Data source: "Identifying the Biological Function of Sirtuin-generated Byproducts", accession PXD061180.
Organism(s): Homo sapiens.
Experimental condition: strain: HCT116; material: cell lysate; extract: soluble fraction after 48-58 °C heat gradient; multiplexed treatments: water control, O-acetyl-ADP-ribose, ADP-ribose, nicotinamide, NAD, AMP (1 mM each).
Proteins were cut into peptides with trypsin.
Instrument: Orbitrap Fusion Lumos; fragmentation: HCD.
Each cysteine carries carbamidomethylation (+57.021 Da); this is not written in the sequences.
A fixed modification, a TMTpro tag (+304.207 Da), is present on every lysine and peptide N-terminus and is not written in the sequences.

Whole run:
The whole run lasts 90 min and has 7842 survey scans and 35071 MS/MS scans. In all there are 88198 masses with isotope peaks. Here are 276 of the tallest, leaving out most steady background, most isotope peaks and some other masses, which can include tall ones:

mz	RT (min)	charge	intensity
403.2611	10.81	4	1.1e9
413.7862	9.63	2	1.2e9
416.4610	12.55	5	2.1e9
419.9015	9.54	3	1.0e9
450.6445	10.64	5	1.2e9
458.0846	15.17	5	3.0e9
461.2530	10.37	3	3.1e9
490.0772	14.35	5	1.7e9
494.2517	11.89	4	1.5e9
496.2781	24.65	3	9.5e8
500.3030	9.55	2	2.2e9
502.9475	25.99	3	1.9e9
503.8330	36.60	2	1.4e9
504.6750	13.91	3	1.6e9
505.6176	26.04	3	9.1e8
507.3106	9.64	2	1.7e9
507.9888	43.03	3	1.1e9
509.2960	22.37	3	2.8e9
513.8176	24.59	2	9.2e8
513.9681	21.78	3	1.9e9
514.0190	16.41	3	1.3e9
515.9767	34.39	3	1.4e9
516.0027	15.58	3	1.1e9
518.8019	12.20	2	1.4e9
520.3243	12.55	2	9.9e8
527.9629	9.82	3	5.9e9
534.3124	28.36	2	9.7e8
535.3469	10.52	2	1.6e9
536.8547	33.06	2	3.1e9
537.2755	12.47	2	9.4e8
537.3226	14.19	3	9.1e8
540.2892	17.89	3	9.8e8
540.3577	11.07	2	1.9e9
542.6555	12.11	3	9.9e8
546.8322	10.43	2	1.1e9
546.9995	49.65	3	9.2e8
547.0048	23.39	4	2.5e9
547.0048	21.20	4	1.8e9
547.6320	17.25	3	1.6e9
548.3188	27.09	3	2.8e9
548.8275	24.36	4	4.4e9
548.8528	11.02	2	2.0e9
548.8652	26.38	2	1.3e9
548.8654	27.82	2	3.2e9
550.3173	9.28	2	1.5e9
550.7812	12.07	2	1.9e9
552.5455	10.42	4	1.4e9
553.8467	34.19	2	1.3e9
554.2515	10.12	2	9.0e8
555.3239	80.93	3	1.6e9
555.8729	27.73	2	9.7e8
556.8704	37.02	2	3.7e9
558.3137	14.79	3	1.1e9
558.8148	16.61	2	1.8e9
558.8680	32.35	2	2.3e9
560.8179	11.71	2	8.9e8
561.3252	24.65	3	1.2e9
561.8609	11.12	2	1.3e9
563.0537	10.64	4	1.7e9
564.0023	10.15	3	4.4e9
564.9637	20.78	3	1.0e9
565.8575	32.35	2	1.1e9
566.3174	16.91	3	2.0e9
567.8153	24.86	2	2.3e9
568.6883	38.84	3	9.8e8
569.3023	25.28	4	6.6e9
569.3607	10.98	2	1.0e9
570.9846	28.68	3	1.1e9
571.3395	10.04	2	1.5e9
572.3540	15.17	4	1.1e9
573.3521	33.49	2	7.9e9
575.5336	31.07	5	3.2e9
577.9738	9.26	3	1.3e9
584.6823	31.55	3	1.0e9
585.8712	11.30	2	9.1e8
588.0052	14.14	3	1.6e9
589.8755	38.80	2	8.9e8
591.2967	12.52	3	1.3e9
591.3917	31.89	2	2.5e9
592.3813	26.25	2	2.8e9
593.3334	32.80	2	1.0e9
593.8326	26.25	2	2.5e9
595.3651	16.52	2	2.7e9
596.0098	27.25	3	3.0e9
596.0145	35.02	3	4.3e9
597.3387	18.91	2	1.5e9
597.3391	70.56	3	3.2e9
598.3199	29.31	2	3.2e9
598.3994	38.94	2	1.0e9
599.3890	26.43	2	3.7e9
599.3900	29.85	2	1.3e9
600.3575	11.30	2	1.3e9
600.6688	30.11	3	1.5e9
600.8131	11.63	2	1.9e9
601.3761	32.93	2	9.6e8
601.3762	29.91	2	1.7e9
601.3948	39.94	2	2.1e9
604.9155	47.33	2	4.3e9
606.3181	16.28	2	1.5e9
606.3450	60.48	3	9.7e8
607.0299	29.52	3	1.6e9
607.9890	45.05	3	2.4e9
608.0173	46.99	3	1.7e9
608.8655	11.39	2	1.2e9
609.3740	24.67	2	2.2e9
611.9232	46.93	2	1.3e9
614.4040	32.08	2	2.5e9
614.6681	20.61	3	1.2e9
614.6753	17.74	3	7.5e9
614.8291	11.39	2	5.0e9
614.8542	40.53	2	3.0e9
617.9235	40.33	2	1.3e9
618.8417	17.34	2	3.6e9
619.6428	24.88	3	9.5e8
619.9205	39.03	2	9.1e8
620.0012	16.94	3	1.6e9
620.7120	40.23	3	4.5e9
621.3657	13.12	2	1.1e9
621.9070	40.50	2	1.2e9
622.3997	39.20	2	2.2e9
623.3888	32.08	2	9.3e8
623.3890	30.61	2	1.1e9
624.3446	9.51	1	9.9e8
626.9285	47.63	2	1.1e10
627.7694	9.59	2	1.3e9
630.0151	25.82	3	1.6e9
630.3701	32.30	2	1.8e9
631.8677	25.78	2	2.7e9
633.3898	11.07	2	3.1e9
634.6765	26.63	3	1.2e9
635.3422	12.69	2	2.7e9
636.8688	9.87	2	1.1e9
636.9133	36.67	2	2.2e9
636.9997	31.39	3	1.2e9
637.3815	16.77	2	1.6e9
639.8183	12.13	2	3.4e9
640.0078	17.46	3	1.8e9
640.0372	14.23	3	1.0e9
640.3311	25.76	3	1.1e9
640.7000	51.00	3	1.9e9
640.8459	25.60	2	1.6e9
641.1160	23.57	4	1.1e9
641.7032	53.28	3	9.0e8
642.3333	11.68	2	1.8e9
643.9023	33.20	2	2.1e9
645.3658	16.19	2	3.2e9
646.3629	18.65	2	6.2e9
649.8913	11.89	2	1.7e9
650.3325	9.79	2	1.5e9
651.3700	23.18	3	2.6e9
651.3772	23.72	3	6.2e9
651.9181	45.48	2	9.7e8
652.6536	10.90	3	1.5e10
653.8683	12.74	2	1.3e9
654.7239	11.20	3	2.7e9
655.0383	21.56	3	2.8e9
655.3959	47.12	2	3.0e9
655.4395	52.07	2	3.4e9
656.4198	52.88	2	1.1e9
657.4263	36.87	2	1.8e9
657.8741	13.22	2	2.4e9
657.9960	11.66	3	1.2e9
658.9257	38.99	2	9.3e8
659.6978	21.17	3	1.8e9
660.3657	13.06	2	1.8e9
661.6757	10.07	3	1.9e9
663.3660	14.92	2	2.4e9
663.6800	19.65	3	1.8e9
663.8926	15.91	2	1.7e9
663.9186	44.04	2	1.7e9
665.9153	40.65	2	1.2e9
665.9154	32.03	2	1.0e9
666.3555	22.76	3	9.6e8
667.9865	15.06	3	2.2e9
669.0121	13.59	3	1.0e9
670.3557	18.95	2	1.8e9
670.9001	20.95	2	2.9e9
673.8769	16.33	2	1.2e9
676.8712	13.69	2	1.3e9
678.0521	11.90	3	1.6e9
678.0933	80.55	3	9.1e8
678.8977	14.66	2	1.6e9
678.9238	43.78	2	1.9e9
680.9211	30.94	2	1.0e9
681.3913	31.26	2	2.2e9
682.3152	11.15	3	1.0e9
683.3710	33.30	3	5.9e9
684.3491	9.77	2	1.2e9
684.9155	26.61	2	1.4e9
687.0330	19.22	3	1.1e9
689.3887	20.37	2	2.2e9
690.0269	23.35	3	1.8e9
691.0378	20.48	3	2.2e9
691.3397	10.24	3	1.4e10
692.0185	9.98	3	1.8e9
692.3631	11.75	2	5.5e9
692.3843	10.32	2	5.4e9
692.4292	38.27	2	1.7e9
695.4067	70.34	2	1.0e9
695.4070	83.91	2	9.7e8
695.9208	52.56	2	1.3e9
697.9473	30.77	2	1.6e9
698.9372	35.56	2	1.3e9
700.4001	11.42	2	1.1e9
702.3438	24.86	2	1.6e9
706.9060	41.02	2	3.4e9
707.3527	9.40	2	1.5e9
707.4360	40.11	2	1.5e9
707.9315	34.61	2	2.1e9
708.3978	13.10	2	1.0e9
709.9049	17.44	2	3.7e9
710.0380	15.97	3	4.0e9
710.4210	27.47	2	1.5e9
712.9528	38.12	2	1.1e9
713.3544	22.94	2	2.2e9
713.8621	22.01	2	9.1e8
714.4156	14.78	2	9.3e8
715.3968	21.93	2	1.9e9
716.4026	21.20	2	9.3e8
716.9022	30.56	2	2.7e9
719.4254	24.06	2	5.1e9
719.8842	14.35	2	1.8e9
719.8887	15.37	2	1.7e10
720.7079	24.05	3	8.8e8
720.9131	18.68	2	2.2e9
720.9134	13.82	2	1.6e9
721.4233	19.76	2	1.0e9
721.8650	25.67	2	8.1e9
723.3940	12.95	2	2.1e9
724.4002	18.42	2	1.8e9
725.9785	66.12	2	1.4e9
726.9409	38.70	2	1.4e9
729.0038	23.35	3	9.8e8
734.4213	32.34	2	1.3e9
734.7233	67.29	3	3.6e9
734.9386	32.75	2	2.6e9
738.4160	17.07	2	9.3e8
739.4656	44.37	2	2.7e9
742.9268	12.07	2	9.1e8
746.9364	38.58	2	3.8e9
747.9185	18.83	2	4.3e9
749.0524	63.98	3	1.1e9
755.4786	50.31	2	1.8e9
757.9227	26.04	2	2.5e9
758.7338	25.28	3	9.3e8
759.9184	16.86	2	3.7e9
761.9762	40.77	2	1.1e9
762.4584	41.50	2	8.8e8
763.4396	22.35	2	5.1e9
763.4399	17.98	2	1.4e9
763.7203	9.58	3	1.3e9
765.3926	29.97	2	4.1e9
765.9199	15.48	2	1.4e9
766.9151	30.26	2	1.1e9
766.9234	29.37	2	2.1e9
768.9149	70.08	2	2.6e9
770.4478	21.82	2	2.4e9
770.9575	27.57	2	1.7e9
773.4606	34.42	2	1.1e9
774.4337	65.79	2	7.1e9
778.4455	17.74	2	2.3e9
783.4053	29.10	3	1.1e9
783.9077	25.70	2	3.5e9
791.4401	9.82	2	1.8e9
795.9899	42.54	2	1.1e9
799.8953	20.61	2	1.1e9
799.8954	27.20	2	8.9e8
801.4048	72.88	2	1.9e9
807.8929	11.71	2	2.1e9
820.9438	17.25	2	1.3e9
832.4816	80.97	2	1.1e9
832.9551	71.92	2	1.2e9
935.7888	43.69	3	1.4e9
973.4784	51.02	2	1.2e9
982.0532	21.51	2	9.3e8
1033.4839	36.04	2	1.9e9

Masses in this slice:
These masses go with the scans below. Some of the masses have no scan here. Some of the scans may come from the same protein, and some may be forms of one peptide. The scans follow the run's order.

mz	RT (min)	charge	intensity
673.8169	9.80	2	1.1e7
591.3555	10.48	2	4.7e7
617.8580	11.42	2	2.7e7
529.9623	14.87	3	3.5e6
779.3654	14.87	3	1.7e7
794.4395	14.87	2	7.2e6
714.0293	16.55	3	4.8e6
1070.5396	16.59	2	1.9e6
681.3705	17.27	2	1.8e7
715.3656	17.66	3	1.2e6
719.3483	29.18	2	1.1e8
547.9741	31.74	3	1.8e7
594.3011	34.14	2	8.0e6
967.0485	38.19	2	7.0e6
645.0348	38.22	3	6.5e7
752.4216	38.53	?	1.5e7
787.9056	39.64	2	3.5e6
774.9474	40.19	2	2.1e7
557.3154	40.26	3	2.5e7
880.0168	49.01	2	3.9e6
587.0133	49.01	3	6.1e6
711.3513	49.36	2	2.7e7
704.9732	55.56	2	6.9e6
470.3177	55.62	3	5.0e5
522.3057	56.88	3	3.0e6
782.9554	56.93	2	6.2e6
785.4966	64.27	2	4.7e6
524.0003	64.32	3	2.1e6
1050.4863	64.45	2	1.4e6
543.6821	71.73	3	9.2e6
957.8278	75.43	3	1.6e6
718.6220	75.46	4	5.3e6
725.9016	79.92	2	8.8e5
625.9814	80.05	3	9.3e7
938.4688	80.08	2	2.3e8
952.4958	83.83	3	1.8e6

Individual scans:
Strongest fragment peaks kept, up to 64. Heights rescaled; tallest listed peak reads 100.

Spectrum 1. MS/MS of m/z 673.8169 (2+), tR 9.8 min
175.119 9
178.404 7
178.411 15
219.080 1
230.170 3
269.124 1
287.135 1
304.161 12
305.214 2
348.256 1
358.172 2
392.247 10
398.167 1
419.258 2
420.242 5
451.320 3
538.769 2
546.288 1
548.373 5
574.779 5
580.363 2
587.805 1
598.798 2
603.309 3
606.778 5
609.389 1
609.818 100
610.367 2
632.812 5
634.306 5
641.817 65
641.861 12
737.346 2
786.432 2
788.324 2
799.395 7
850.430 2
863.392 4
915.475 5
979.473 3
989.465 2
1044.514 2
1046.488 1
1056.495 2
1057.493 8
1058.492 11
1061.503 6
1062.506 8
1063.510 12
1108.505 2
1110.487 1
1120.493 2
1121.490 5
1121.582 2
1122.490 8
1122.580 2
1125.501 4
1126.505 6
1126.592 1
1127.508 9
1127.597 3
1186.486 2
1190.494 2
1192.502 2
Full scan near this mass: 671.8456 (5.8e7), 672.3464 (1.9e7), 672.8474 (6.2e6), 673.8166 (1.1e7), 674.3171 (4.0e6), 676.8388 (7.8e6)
Suggested sequence: DM(+15.99)SM(+15.99)LEER [fairly confident, 90%]
Peak labels:
641.82  prec-64^2+
304.16  y2
392.25  a1
175.12  y1
420.24  b1
863.39  y7-64
979.47  b6-64
737.35  b4-64
305.21  cleaved tag
850.43  b5-64
287.14  y2-17
546.29  y4

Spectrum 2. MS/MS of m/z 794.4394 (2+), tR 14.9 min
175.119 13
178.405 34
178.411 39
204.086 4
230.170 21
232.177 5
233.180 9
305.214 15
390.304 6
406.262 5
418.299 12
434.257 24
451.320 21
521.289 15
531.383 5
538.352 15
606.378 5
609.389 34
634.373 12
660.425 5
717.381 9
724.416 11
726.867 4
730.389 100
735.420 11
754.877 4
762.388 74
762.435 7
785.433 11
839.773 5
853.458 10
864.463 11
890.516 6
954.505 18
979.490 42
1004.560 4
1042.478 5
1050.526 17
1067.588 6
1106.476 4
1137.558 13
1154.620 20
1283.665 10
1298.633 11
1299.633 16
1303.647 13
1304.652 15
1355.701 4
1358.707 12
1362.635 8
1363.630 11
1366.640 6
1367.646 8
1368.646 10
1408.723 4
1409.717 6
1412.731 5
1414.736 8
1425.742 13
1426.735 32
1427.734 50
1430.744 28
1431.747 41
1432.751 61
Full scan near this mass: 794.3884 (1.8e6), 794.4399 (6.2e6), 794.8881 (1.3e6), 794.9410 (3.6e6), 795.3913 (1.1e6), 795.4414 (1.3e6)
Suggested sequence: ESLTEDASK [confident, 99%]
Peak labels:
979.49  b6
609.39  y3
434.26  b1
451.32  y1
1154.62  y8
954.51  y6
1050.53  b7
521.29  b2
305.21  cleaved tag
538.35  y2
1137.56  b8
634.37  b3
785.43  prec-18^2+
864.46  b5
724.42  y4
735.42  b4
853.46  y5
1067.59  y7
406.26  a1
606.38  a3

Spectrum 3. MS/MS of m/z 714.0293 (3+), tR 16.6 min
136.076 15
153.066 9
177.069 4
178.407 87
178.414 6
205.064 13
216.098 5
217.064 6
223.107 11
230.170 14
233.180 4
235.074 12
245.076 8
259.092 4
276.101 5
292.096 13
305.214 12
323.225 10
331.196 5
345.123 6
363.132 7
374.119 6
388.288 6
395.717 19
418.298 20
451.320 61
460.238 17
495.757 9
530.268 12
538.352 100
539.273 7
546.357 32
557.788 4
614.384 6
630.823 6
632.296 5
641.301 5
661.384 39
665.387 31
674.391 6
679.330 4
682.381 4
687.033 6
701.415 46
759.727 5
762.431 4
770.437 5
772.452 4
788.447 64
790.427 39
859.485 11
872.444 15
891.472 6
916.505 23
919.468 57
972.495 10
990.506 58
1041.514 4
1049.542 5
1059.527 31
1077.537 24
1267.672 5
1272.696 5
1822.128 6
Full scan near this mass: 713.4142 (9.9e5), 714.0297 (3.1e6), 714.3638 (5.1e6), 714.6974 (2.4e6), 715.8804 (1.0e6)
Suggested sequence: LQDEEASM(+15.99)GASYSK [confident, 99%]
Peak labels:
538.35  y2
788.45  y4
451.32  y1
990.51  b6
919.47  b5
701.42  y3
661.38  b3
790.43  b4
546.36  b2
1059.53  b7-18
1077.54  b7
916.51  y6
418.30  b1
136.08  immonium Y
205.06  internal M(+15.99)G
292.10  internal SM(+15.99)G
235.07  internal SM(+15.99)
305.21  cleaved tag
859.49  y5
972.50  b6-18
245.08  internal DE
363.13  internal ASM(+15.99)G
891.47  a5
217.06  internal SM(+15.99)-18
374.12  internal DEE
770.44  y4-18
276.10  internal M(+15.99)GA
1049.54  a7
216.10  internal GAS
177.07  internal M(+15.99)G-28
762.43  a4
259.09  internal EE

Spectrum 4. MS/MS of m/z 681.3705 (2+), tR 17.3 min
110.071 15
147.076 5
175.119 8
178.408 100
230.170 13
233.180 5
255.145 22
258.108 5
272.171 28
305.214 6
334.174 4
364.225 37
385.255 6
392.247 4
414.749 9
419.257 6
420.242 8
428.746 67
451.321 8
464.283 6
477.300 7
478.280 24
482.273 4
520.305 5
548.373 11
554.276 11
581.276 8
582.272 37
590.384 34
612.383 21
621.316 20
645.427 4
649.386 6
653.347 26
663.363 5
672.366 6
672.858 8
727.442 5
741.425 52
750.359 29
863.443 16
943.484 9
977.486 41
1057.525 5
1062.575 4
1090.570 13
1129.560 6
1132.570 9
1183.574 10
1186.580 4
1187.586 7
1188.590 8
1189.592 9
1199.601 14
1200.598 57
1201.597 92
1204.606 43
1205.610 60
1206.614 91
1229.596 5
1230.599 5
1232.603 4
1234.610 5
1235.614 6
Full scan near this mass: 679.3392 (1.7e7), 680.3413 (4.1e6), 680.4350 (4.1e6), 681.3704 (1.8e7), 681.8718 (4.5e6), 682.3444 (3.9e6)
Suggested sequence: NSDEINIPR [confident, 99%]
Peak labels:
741.43  y6
977.49  b6
750.36  b4
272.17  y2
255.15  y2-17
612.38  y5
621.32  b3
863.44  b5
1090.57  b7
943.48  y8
175.12  y1
672.86  prec-17^2+
385.26  y3
305.21  cleaved tag
419.26  b1
672.37  prec-18^2+
1062.58  a7
482.27  y4-17

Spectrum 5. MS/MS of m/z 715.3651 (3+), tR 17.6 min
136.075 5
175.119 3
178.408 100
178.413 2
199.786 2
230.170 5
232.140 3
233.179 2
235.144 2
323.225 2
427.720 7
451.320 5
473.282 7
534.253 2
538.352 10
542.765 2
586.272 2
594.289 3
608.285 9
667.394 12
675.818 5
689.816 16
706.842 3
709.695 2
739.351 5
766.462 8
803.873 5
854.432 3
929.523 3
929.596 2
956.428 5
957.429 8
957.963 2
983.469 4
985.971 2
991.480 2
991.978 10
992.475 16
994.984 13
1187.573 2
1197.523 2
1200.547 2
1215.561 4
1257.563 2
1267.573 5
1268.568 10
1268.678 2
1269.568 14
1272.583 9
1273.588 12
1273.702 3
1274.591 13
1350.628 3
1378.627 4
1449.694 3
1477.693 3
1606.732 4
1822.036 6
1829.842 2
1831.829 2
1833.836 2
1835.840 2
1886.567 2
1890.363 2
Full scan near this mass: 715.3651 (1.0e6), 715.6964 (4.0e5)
Suggested sequence: YRDDETMYVESK [confident, 99%]
Peak labels:
689.82  b8^2+
667.39  y3
538.35  y2
608.29  b7^2+
766.46  y4
427.72  b4^2+
136.08  immonium Y
451.32  y1
803.87  b10^2+
739.35  b9^2+
983.47  b5
1606.73  b10
1378.63  b8
1215.56  b7
929.52  y5
1449.69  a9
854.43  b4
1477.69  b9
1350.63  a8
534.25  b6-17^2+
1187.57  a7
542.77  b6^2+
709.70  prec-17^3+

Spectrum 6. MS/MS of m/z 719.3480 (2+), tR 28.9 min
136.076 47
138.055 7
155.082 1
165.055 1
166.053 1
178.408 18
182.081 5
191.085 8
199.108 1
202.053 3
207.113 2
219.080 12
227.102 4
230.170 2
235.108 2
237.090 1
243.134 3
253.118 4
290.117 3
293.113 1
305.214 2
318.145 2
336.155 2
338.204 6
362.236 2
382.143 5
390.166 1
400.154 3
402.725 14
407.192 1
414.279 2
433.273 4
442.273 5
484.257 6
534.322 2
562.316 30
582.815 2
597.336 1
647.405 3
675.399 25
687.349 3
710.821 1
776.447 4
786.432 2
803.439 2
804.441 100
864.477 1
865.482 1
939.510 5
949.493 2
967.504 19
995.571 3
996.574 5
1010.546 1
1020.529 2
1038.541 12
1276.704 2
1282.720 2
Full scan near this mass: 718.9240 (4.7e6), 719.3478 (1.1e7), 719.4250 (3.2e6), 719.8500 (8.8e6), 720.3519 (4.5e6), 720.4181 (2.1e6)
Suggested sequence: GAEIEYAM(+15.99)AY [confident, 99%]
Peak labels:
804.44  b5
136.08  immonium Y
562.32  b3
675.40  b4
967.50  b6
1038.54  b7
219.08  internal AM(+15.99)
191.09  internal AM(+15.99)-28
939.51  a6
182.08  y1
382.14  y3-18
776.45  a5
253.12  y2
433.27  b2
400.15  y3
647.41  a4
687.35  prec-64^2+
243.13  internal EI
290.12  internal AM(+15.99)A
336.16  y3-64
786.43  b5-18
1020.53  b7-18
534.32  a3
362.24  b1
305.21  cleaved tag
949.49  b6-18
235.11  y2-18
293.11  internal EY
1010.55  a7
407.19  y4-64

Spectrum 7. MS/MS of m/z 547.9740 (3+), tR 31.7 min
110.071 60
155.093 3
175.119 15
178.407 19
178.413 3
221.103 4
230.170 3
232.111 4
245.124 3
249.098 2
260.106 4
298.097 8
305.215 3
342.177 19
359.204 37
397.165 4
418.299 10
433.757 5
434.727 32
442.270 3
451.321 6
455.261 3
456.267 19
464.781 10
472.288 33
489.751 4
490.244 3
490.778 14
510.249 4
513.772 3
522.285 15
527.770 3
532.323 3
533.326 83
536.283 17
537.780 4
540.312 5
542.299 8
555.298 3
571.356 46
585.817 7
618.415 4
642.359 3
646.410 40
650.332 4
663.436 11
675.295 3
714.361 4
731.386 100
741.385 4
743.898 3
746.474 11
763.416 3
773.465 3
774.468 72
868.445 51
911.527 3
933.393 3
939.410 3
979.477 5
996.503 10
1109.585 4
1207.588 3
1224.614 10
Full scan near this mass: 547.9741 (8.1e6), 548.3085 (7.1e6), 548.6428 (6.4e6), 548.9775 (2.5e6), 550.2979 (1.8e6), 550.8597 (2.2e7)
Suggested sequence: LDLQHCVLPSR [confident, 99%]
Peak labels:
731.39  y6
533.33  b2
774.47  b4
110.07  immonium H
868.45  y7
571.36  y5
646.41  b3
359.20  y3
472.29  y4
434.73  y7^2+
342.18  y3-17
456.27  b5^2+
536.28  b6^2+
175.12  y1
746.47  a4
996.50  y8
1224.61  y10
418.30  b1
298.10  internal HC
542.30  prec-17^3+
585.82  b7^2+
979.48  y8-17
618.42  a3
510.25  internal HCVL
1109.59  y9
232.11  internal CV-28
260.11  internal CV
714.36  y6-17
489.75  y8-18^2+
397.17  internal HCV
455.26  y4-17
911.53  b5
555.30  y9^2+
527.77  b6-17^2+
490.24  y8-17^2+
642.36  b8^2+
1207.59  y10-17
305.22  cleaved tag
245.12  y2-17

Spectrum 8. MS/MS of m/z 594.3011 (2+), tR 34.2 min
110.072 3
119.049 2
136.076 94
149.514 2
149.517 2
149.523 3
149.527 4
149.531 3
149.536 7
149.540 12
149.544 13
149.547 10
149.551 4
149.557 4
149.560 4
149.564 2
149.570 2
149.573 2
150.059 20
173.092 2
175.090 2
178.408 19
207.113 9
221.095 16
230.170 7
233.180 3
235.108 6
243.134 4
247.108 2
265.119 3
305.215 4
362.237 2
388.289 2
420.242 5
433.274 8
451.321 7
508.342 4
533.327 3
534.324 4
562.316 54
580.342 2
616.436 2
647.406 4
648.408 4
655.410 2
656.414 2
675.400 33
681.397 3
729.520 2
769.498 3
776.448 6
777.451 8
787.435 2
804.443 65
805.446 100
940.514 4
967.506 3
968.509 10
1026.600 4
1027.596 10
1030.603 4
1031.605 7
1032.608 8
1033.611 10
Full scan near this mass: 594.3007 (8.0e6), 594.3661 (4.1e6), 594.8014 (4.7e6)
Compared with scan 6, the neutral mass is about 250.09 Da lighter. Recurring here: scan 6's b1, b2, b3, b4, b5 and b6. Shifted by that mass: that scan's y3 to 150.06 (y1 here).
Suggested sequence: GAEIEYAM [confident, 99%]
Peak labels:
136.08  immonium Y
804.44  b5
562.32  b3
675.40  b4
150.06  y1
221.10  y2
207.11  internal YA-28
433.27  b2
776.45  a5
235.11  internal YA
305.22  cleaved tag
534.32  a3
243.13  internal EI
647.41  a4
967.51  b6
362.24  b1

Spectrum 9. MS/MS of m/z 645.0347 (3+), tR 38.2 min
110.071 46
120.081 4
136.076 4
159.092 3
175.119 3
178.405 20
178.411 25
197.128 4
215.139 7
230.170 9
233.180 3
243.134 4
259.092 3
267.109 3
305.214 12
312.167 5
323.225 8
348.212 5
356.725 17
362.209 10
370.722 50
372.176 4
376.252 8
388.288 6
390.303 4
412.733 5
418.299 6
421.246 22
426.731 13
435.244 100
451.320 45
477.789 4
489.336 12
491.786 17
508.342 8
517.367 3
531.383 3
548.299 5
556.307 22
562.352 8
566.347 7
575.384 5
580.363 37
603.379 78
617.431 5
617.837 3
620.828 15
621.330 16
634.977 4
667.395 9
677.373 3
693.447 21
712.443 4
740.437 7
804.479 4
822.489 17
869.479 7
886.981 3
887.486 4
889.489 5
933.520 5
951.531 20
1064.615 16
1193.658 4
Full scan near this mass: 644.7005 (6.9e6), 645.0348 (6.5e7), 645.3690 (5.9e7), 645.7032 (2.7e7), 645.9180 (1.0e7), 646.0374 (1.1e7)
Suggested sequence: ALNHEIEELEK [confident, 99%]
Peak labels:
435.24  b5^2+
603.38  b3
370.72  b4^2+
110.07  immonium H
451.32  y1
580.36  y2
556.31  b7^2+
693.45  y3
951.53  y5
491.79  b6^2+
822.49  y4
621.33  b8^2+ isotope
1064.62  y6
620.83  b8^2+
426.73  b5-17^2+
305.21  cleaved tag
489.34  b2
362.21  b4-17^2+
376.25  b1
562.35  y2-18
740.44  b4
869.48  b5
215.14  internal EI-28
933.52  y5-18
575.38  a3
243.13  internal EI
372.18  internal EIE
1193.66  y7
804.48  y4-18
712.44  a4
259.09  internal EE
267.11  internal HE
677.37  b9^2+

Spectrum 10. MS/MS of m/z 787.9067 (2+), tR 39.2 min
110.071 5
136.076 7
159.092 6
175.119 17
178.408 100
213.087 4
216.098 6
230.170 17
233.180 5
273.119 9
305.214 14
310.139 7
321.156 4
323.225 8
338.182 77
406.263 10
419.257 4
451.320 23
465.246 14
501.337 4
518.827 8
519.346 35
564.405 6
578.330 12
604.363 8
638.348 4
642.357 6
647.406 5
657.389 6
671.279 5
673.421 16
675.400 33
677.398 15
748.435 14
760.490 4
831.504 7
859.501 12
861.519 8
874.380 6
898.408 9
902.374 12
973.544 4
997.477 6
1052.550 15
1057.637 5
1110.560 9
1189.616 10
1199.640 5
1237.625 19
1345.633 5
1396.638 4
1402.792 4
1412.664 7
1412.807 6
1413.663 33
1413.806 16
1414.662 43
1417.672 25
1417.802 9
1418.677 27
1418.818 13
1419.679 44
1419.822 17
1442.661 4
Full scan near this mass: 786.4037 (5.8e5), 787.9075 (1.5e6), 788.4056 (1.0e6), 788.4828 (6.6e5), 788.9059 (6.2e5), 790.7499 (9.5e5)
Suggested sequence: CLVALTCDYR [confident, 99%]
Peak labels:
338.18  y2
1237.63  b8
175.12  y1
677.40  b3
748.44  b4
465.25  b1
305.21  cleaved tag
578.33  b2
898.41  y7
1110.56  y9
861.52  b5
136.08  immonium Y
997.48  y8
321.16  y2-17

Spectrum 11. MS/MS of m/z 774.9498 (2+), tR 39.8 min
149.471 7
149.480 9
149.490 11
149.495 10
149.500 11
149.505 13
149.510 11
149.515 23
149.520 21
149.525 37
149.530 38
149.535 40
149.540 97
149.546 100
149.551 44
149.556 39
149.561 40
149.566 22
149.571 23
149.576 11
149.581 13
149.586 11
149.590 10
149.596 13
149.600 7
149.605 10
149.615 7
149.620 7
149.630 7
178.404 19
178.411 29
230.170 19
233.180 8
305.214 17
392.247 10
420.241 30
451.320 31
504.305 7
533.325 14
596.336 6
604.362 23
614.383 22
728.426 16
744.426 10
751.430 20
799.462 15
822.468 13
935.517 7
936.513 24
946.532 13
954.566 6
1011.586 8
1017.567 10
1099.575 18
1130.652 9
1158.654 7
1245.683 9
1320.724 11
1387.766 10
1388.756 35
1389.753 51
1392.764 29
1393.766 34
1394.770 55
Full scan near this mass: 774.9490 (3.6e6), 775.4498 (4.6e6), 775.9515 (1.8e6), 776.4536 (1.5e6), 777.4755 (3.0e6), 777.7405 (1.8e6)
Suggested sequence: SFGPIEYK [fairly confident, 90%]
Peak labels:
451.32  y1
420.24  y4-17^2+
614.38  y2
305.21  cleaved tag
392.25  b1
935.52  b6
596.34  b3

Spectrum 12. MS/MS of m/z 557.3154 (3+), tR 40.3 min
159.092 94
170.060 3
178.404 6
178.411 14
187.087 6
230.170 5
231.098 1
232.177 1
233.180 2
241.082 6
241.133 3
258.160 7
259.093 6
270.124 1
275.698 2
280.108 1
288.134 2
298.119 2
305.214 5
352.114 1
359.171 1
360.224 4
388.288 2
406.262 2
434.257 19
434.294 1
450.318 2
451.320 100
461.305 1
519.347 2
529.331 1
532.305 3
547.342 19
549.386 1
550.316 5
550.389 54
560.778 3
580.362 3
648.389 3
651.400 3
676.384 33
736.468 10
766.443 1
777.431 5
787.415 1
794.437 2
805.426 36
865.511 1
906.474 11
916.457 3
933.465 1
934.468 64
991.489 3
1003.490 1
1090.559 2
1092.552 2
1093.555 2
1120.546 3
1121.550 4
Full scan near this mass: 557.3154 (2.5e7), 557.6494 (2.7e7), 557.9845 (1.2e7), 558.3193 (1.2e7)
Suggested sequence: ELEEEWVK [confident, 99%]
Peak labels:
451.32  y1
159.09  immonium W
934.47  b5
550.39  y2
805.43  b4
676.38  b3
434.26  b1
547.34  b2
906.47  a5
736.47  y3
241.08  internal EE-18
259.09  internal EE
777.43  a4
305.21  cleaved tag
1121.55  b6 isotope
360.22  y3-17^2+
1120.55  b6
916.46  b5-18
648.39  a3
519.35  a2
1093.56  a6 isotope
1092.55  a6
275.70  y2^2+
406.26  a1
865.51  y4
231.10  internal EE-28
787.42  b4-18
434.29  y1-17
529.33  b2-18

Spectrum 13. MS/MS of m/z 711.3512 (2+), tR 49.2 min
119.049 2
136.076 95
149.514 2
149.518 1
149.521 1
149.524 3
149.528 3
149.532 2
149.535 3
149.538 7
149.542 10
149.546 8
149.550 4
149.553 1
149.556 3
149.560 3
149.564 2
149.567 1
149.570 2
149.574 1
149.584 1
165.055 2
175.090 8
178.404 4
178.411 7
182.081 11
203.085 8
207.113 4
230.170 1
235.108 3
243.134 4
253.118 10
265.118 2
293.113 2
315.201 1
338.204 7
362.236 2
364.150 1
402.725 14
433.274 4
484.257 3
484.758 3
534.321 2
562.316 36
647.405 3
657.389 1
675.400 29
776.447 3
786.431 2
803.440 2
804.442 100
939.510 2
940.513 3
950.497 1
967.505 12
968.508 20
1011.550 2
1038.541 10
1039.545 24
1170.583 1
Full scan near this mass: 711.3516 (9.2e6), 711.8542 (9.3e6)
Compared with scan 6, the neutral mass is about 15.99 Da lighter. Recurring here: that scan's b2, b3, b4, b5, b6, b7, y1 and y2.
Suggested sequence: GAEIEYAMAY [confident, 99%]
Peak labels:
804.44  b5
136.08  immonium Y
562.32  b3
675.40  b4
967.51  b6
182.08  y1
1038.54  b7
253.12  y2
175.09  internal AM-28
203.09  internal AM
243.13  internal EI
433.27  b2
235.11  y2-18
776.45  a5
647.41  a4
786.43  b5-18
939.51  a6
362.24  b1
265.12  internal EY-28
293.11  internal EY
534.32  a3
657.39  b4-18
364.15  internal EYA

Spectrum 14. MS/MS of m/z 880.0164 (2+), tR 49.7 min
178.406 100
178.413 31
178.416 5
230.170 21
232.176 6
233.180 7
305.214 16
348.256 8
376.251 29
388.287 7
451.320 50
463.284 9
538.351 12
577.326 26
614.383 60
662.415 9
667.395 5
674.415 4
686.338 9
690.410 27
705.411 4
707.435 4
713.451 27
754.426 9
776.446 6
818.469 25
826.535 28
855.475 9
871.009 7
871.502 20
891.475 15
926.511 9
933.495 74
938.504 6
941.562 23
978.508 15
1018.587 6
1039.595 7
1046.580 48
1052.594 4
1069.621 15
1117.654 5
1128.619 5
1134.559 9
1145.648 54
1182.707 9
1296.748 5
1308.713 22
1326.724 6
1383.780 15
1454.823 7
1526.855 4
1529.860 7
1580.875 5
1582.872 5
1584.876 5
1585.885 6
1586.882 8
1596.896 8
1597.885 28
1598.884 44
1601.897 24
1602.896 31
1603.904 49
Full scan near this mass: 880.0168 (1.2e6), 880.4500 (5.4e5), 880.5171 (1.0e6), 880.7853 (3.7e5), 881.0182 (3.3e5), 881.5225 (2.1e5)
Suggested sequence: ASNLQDLVYK [confident, 99%]
Peak labels:
933.50  b6
614.38  y2
1145.65  b8
451.32  y1
1046.58  b7
376.25  b1
826.54  y4
713.45  y3
690.41  b4
577.33  b3
818.47  b5
941.56  y5
1308.71  b9
871.50  prec-17^2+
305.21  cleaved tag
1383.78  y9
1069.62  y6
463.28  b2
662.42  a4
1182.71  y7
348.26  a1
871.01  prec-18^2+
1018.59  a7
1296.75  y8
1128.62  b8-17
1117.65  a8
1052.59  y6-17

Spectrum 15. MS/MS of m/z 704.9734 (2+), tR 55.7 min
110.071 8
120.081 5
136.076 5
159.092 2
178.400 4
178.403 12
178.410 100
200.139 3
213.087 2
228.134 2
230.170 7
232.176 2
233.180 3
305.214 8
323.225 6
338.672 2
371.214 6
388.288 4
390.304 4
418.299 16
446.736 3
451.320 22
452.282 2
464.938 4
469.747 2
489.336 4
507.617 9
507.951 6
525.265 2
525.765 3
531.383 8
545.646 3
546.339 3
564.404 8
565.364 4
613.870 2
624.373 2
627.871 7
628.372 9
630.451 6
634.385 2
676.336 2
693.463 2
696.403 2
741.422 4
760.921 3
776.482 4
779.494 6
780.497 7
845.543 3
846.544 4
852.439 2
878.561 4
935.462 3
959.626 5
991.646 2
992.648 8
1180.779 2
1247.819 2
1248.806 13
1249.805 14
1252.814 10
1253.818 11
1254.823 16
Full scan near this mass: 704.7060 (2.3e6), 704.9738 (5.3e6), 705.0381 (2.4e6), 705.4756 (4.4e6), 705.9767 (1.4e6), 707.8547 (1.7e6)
Suggested sequence: LIVSQLK [fairly confident, 95%]
Peak labels:
451.32  y1
418.30  b1
531.38  b2
564.40  y2
305.21  cleaved tag
779.49  y4
630.45  b3
878.56  y5
390.30  a1
845.54  b5
991.65  y6

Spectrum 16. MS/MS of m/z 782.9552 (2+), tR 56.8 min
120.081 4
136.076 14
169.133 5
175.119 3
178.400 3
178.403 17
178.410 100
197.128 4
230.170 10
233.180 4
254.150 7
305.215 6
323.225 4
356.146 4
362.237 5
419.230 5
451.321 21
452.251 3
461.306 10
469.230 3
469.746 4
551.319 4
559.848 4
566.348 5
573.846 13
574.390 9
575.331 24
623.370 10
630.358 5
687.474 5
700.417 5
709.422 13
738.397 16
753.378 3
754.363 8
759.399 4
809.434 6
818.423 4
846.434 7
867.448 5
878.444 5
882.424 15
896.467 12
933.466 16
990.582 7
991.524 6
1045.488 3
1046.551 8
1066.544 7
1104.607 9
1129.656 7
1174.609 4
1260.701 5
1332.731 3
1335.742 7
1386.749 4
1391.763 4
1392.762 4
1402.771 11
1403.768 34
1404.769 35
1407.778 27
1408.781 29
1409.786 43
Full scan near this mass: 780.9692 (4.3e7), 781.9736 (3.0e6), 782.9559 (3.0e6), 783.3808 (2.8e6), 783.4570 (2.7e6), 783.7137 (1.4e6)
Suggested sequence: GVILTSDRPGVF [confident, 99%]
Peak labels:
575.33  y5
573.85  b8^2+
461.31  b2
574.39  b3
1104.61  y10
990.58  b7
1129.66  b8-17
991.52  y9
305.22  cleaved tag
362.24  b1
419.23  y4
878.44  y8
700.42  b11^2+
687.47  b4
120.08  immonium F

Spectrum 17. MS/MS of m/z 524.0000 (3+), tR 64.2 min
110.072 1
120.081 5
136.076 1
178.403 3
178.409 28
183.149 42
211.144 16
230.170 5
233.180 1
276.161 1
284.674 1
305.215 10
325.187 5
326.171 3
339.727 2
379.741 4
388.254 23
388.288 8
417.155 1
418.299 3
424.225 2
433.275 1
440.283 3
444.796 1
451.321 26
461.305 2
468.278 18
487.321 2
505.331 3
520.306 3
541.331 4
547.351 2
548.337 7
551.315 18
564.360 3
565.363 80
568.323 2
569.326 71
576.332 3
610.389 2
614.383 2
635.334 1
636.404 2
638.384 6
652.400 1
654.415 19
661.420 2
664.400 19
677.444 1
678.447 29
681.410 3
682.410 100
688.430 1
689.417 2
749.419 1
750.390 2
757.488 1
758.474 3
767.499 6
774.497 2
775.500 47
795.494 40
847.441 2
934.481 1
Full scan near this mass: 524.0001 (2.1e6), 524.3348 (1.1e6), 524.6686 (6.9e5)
Suggested sequence: YTIIPLNK [confident, 99%]
Peak labels:
682.41  b3
565.36  y2
569.33  b2
775.50  y4
183.15  internal IP-28
795.49  b4
678.45  y3
451.32  y1
388.25  y4^2+
664.40  b3-18
654.42  a3
468.28  b1
551.32  b2-18
211.14  internal IP
305.22  cleaved tag
548.34  y2-17
767.50  a4
325.19  internal PLN
379.74  y4-17^2+
541.33  a2
440.28  a1
758.47  y4-17
661.42  y3-17
339.73  y3^2+
547.35  y2-18
444.80  y5^2+
136.08  immonium Y
757.49  y4-18

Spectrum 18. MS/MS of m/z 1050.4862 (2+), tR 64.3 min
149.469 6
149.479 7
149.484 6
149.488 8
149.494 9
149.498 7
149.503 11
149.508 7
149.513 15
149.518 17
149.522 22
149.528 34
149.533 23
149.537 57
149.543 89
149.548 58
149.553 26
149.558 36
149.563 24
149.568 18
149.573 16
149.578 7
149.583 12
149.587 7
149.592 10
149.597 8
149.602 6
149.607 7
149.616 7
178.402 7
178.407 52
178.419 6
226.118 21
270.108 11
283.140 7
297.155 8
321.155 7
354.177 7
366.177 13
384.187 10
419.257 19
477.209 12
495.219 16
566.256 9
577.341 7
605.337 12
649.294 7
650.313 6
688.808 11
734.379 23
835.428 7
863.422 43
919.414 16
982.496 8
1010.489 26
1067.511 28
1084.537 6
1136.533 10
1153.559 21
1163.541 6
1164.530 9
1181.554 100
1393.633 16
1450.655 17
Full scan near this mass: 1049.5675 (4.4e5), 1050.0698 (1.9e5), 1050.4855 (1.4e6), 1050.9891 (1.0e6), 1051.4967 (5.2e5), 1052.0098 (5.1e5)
Suggested sequence: NWEEFGNPDGPQATSF [confident, 99%]
Peak labels:
1181.55  b7
863.42  b4
1067.51  b6
1010.49  b5
734.38  b3
1153.56  a7
419.26  b1
1450.66  b10
919.41  y9
495.22  internal PDGPQ
1393.63  b9
605.34  b2
270.11  internal PDG
566.26  internal PDGPQA
1164.53  b7-17
297.16  internal PQA
982.50  a5
577.34  a2
283.14  internal GPQ
354.18  internal GPQA
835.43  a4
1163.54  b7-18
650.31  y6

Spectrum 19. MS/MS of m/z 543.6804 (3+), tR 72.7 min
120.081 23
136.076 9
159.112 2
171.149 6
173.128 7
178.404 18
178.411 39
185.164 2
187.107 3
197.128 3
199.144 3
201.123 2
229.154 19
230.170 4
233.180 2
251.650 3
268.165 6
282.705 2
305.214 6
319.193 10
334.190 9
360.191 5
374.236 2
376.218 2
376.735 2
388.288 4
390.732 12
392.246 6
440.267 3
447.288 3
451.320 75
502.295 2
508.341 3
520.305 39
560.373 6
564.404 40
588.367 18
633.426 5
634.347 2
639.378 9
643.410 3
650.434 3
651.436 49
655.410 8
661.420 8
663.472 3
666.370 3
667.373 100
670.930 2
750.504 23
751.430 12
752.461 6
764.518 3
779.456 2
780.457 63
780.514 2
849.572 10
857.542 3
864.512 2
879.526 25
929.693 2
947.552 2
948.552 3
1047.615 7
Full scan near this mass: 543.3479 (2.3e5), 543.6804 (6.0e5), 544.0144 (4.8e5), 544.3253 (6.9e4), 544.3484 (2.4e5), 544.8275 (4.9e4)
Suggested sequence: SQFIVVSLK [confident, 99%]
Peak labels:
667.37  b3
451.32  y1
780.46  b4
651.44  y3
564.40  y2
520.31  b2
879.53  b5
120.08  immonium F
750.50  y4
849.57  y5
639.38  a3
173.13  internal SL-28
1047.62  b7-18
392.25  b1
171.15  internal VV-28
305.21  cleaved tag
752.46  a4
633.43  y3-18
187.11  internal VS
199.14  internal VV
159.11  internal VS-28
282.71  y2^2+
502.30  b2-18
201.12  internal SL

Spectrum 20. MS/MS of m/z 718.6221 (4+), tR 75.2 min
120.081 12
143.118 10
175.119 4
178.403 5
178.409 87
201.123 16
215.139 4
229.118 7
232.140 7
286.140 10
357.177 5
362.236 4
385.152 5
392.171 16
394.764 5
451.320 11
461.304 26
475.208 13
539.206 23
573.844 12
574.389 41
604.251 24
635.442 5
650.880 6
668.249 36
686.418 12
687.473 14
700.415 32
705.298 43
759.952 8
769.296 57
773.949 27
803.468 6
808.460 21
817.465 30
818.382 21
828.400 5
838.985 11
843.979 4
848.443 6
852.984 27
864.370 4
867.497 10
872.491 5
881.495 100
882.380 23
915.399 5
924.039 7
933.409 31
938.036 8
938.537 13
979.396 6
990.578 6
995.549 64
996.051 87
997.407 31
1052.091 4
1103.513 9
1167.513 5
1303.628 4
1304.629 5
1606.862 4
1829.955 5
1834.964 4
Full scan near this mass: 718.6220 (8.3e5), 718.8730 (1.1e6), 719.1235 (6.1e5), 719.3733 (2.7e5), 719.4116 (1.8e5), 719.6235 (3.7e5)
Relative to scan 16, the neutral mass is about 1306.56 Da heavier. Recurring here: that scan's b1, b2, b3, b4, b7, b8^2+ and b11^2+.
Suggested sequence: GVILTSDRPGVFSAGLDLTEM(+15.99)CGR [confident, 99%]
Peak labels:
881.50  b15^2+
996.05  b17^2+ isotope
995.55  b17^2+
769.30  y6
705.30  y6-64
574.39  b3
668.25  y5
700.42  b11^2+
933.41  y8-64
997.41  y8
817.47  b13^2+
773.95  b12^2+
852.98  b14^2+
461.30  b2
604.25  y5-64
539.21  y4
882.38  y7
808.46  b13-18^2+
818.38  y7-64
392.17  y3
201.12  internal LD-28
687.47  b4
475.21  y4-64
938.54  b16^2+ isotope
573.84  b8^2+
120.08  immonium F
286.14  internal GLD
1103.51  y10-64
938.04  b16^2+
232.14  y2
229.12  internal LD
650.88  b10^2+
990.58  b7
979.40  y8-18
1167.51  y10
385.15  y6^2+
872.49  b15-18^2+
357.18  internal AGLD
362.24  b1
215.14  internal LT
864.37  y7-18
175.12  y1
843.98  b14-18^2+
1052.09  b18^2+

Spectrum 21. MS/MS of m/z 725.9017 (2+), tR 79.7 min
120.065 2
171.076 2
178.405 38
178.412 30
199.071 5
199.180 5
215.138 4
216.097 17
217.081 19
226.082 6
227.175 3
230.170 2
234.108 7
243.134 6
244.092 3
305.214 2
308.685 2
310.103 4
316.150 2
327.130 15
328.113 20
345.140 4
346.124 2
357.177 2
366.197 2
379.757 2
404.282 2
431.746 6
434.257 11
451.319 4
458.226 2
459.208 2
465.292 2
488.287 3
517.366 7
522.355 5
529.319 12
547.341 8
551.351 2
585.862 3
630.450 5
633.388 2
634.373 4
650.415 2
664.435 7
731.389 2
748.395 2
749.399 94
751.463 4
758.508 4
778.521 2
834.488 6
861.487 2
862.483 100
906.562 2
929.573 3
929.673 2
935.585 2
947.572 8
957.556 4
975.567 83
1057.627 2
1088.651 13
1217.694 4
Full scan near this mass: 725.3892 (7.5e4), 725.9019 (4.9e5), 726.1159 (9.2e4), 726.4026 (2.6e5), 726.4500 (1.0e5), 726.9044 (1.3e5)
Suggested sequence: ELSDLLIENT [confident, 99%]
Peak labels:
862.48  b5
749.40  b4
975.57  b6
217.08  y2-17
216.10  y2-18
1088.65  b7
434.26  b1
547.34  b2
947.57  a6
234.11  y2
834.49  a5
226.08  internal EN-18
243.13  internal IE
199.18  internal LL-28
634.37  b3
1217.69  b8
345.14  y3-18
215.14  internal IE-28
957.56  b6-18
244.09  internal EN
227.18  internal LL
731.39  b4-18
458.23  y4-18
120.07  y1
346.12  y3-17
305.21  cleaved tag
357.18  internal IEN
316.15  internal LSD
459.21  y4-17

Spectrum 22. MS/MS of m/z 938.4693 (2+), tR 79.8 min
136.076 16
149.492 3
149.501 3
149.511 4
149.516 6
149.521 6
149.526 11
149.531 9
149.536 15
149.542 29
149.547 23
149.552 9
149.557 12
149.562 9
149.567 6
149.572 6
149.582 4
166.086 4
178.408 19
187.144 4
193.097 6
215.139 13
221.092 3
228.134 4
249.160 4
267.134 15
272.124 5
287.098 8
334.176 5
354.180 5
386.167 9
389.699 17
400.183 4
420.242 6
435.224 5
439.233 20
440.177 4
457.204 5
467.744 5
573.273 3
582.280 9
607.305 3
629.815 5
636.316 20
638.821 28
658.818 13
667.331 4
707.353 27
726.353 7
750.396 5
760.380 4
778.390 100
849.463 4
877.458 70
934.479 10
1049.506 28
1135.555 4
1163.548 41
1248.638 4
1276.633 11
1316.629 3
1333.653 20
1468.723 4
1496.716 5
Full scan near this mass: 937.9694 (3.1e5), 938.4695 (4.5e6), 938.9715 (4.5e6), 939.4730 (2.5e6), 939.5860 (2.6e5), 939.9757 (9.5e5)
Suggested sequence: DTDAAVGDNIGYITF [confident, 99%]
Peak labels:
778.39  b5
877.46  b6
1163.55  b9
1049.51  b8
707.35  b4
636.32  b3
1333.65  b11
136.08  immonium Y
267.13  y2
215.14  internal IT
1276.63  b10
934.48  b7
386.17  internal VGDN
287.10  internal GDN
193.10  internal GY-28
420.24  b1
750.40  a5
334.18  internal IGY
435.22  internal GYIT
1496.72  b12
272.12  internal VGD
187.14  internal IT-28
849.46  a6
400.18  internal GDNI
760.38  b5-18
1468.72  a12
1248.64  a10
166.09  y1
1135.56  a9
228.13  internal NI
1316.63  b11-17
221.09  internal GY

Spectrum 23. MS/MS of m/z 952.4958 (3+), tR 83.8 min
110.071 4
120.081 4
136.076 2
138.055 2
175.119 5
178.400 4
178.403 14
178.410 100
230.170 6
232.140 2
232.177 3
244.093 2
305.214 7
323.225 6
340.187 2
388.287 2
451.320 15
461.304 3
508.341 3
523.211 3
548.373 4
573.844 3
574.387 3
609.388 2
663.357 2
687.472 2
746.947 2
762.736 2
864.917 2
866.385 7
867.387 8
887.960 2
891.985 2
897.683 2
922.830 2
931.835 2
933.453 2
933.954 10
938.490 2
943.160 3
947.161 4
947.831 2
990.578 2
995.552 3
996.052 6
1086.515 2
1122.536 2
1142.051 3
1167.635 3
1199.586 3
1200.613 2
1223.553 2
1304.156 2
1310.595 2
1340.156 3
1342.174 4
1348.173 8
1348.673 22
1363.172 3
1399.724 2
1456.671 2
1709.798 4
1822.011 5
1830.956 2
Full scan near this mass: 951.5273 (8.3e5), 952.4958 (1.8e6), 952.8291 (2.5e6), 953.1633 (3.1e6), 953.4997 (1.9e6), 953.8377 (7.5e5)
Compared with scan 20, this peptide measures about 15.99 Da lighter. Shared peaks include that scan's b2, b3, b4, b7, b8^2+, b17^2+, y1 and y2. Moved by the same mass: that scan's y4 to 523.21, y7 to 866.39.
Suggested sequence: GVILTSDRPGVFSAGLDLTEMCGR [fairly confident, 90%]
Peak labels:
867.39  y7 isotope
866.39  y7
305.21  cleaved tag
175.12  y1
120.08  immonium F
1709.80  y16
461.30  b2
523.21  y4
574.39  b3
573.84  b8^2+
995.55  b17^2+
990.58  b7
687.47  b4
232.14  y2
933.45  y17^2+
1304.16  b22-17^2+

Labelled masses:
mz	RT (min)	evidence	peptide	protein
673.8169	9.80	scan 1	DM(+15.99)SM(+15.99)LEER	CKAP5
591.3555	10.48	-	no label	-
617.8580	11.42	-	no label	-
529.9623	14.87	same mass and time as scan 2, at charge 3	ESLTEDASK	FANCD2
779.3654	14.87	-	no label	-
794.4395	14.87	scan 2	ESLTEDASK	FANCD2
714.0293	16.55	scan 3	LQDEEASM(+15.99)GASYSK	FANCD2
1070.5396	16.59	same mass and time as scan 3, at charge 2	LQDEEASM(+15.99)GASYSK	FANCD2
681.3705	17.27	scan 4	NSDEINIPR	FANCD2
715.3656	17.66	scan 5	YRDDETMYVESK	ARPC2
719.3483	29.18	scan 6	GAEIEYAM(+15.99)AY	MYDGF
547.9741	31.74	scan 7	LDLQHCVLPSR	FANCD2
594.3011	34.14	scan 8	GAEIEYAM	MYDGF
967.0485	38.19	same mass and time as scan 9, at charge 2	ALNHEIEELEK	SMC2
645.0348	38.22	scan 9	ALNHEIEELEK	SMC2
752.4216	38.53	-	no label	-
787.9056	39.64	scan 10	CLVALTCDYR	ECI1
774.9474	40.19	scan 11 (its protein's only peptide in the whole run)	SFGPIEYK	TXNDC11 (rests on one peptide)
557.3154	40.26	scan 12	ELEEEWVK	CKAP5
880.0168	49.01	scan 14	ASNLQDLVYK	SMC2
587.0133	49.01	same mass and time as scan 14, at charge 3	ASNLQDLVYK	SMC2
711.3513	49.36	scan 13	GAEIEYAMAY	MYDGF
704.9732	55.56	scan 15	LIVSQLK	FANCD2
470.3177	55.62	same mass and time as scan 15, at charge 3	LIVSQLK	FANCD2
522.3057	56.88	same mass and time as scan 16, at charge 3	GVILTSDRPGVF	ECI1
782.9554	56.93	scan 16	GVILTSDRPGVF	ECI1
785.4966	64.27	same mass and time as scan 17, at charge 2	YTIIPLNK	SMC2
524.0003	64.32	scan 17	YTIIPLNK	SMC2
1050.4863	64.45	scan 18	NWEEFGNPDGPQATSF	SEC63
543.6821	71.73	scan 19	SQFIVVSLK	SMC2
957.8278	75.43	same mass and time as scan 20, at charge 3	GVILTSDRPGVFSAGLDLTEM(+15.99)CGR	ECI1
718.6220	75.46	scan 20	GVILTSDRPGVFSAGLDLTEM(+15.99)CGR	ECI1
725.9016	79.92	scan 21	ELSDLLIENT	FANCD2
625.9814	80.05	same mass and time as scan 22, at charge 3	DTDAAVGDNIGYITF	ARPC2
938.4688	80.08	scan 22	DTDAAVGDNIGYITF	ARPC2
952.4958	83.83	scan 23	GVILTSDRPGVFSAGLDLTEMCGR	ECI1

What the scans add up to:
- Scans 1 and 12: 2 peptides of Cytoskeleton-associated protein 5 (CKAP5, Q14008). These scans cover residues 213-220 and 1412-1419 of its 2032 residues.
- Scans 2, 3, 4, 7, 15 and 21: 6 peptides of Fanconi anemia group D2 protein (FANCD2, Q9BXW9). These scans cover residues 14-22, 120-133, 166-181, 230-239 and 305-315 of its 1451 residues.
- Scans 5 and 22: 2 peptides of Actin-related protein 2/3 complex subunit 2 (ARPC2, O15144). These scans cover residues 146-157 and 211-225 of its 300 residues.
- Scans 6, 8 and 13: 2 peptides of Myeloid-derived growth factor (MYDGF, Q969H8). These scans cover residues 114-123 of its 173 residues.
- Scans 9, 14, 17 and 19: 4 peptides of Structural maintenance of chromosomes protein 2 (SMC2, O95347). These scans cover residues 59-68, 276-286, 573-580 and 1138-1146 of its 1197 residues.
- Scans 10, 16, 20 and 23: 3 peptides of Enoyl-CoA delta isomerase 1, mitochondrial (ECI1, P42126). These scans cover residues 93-116 and 155-164 of its 302 residues.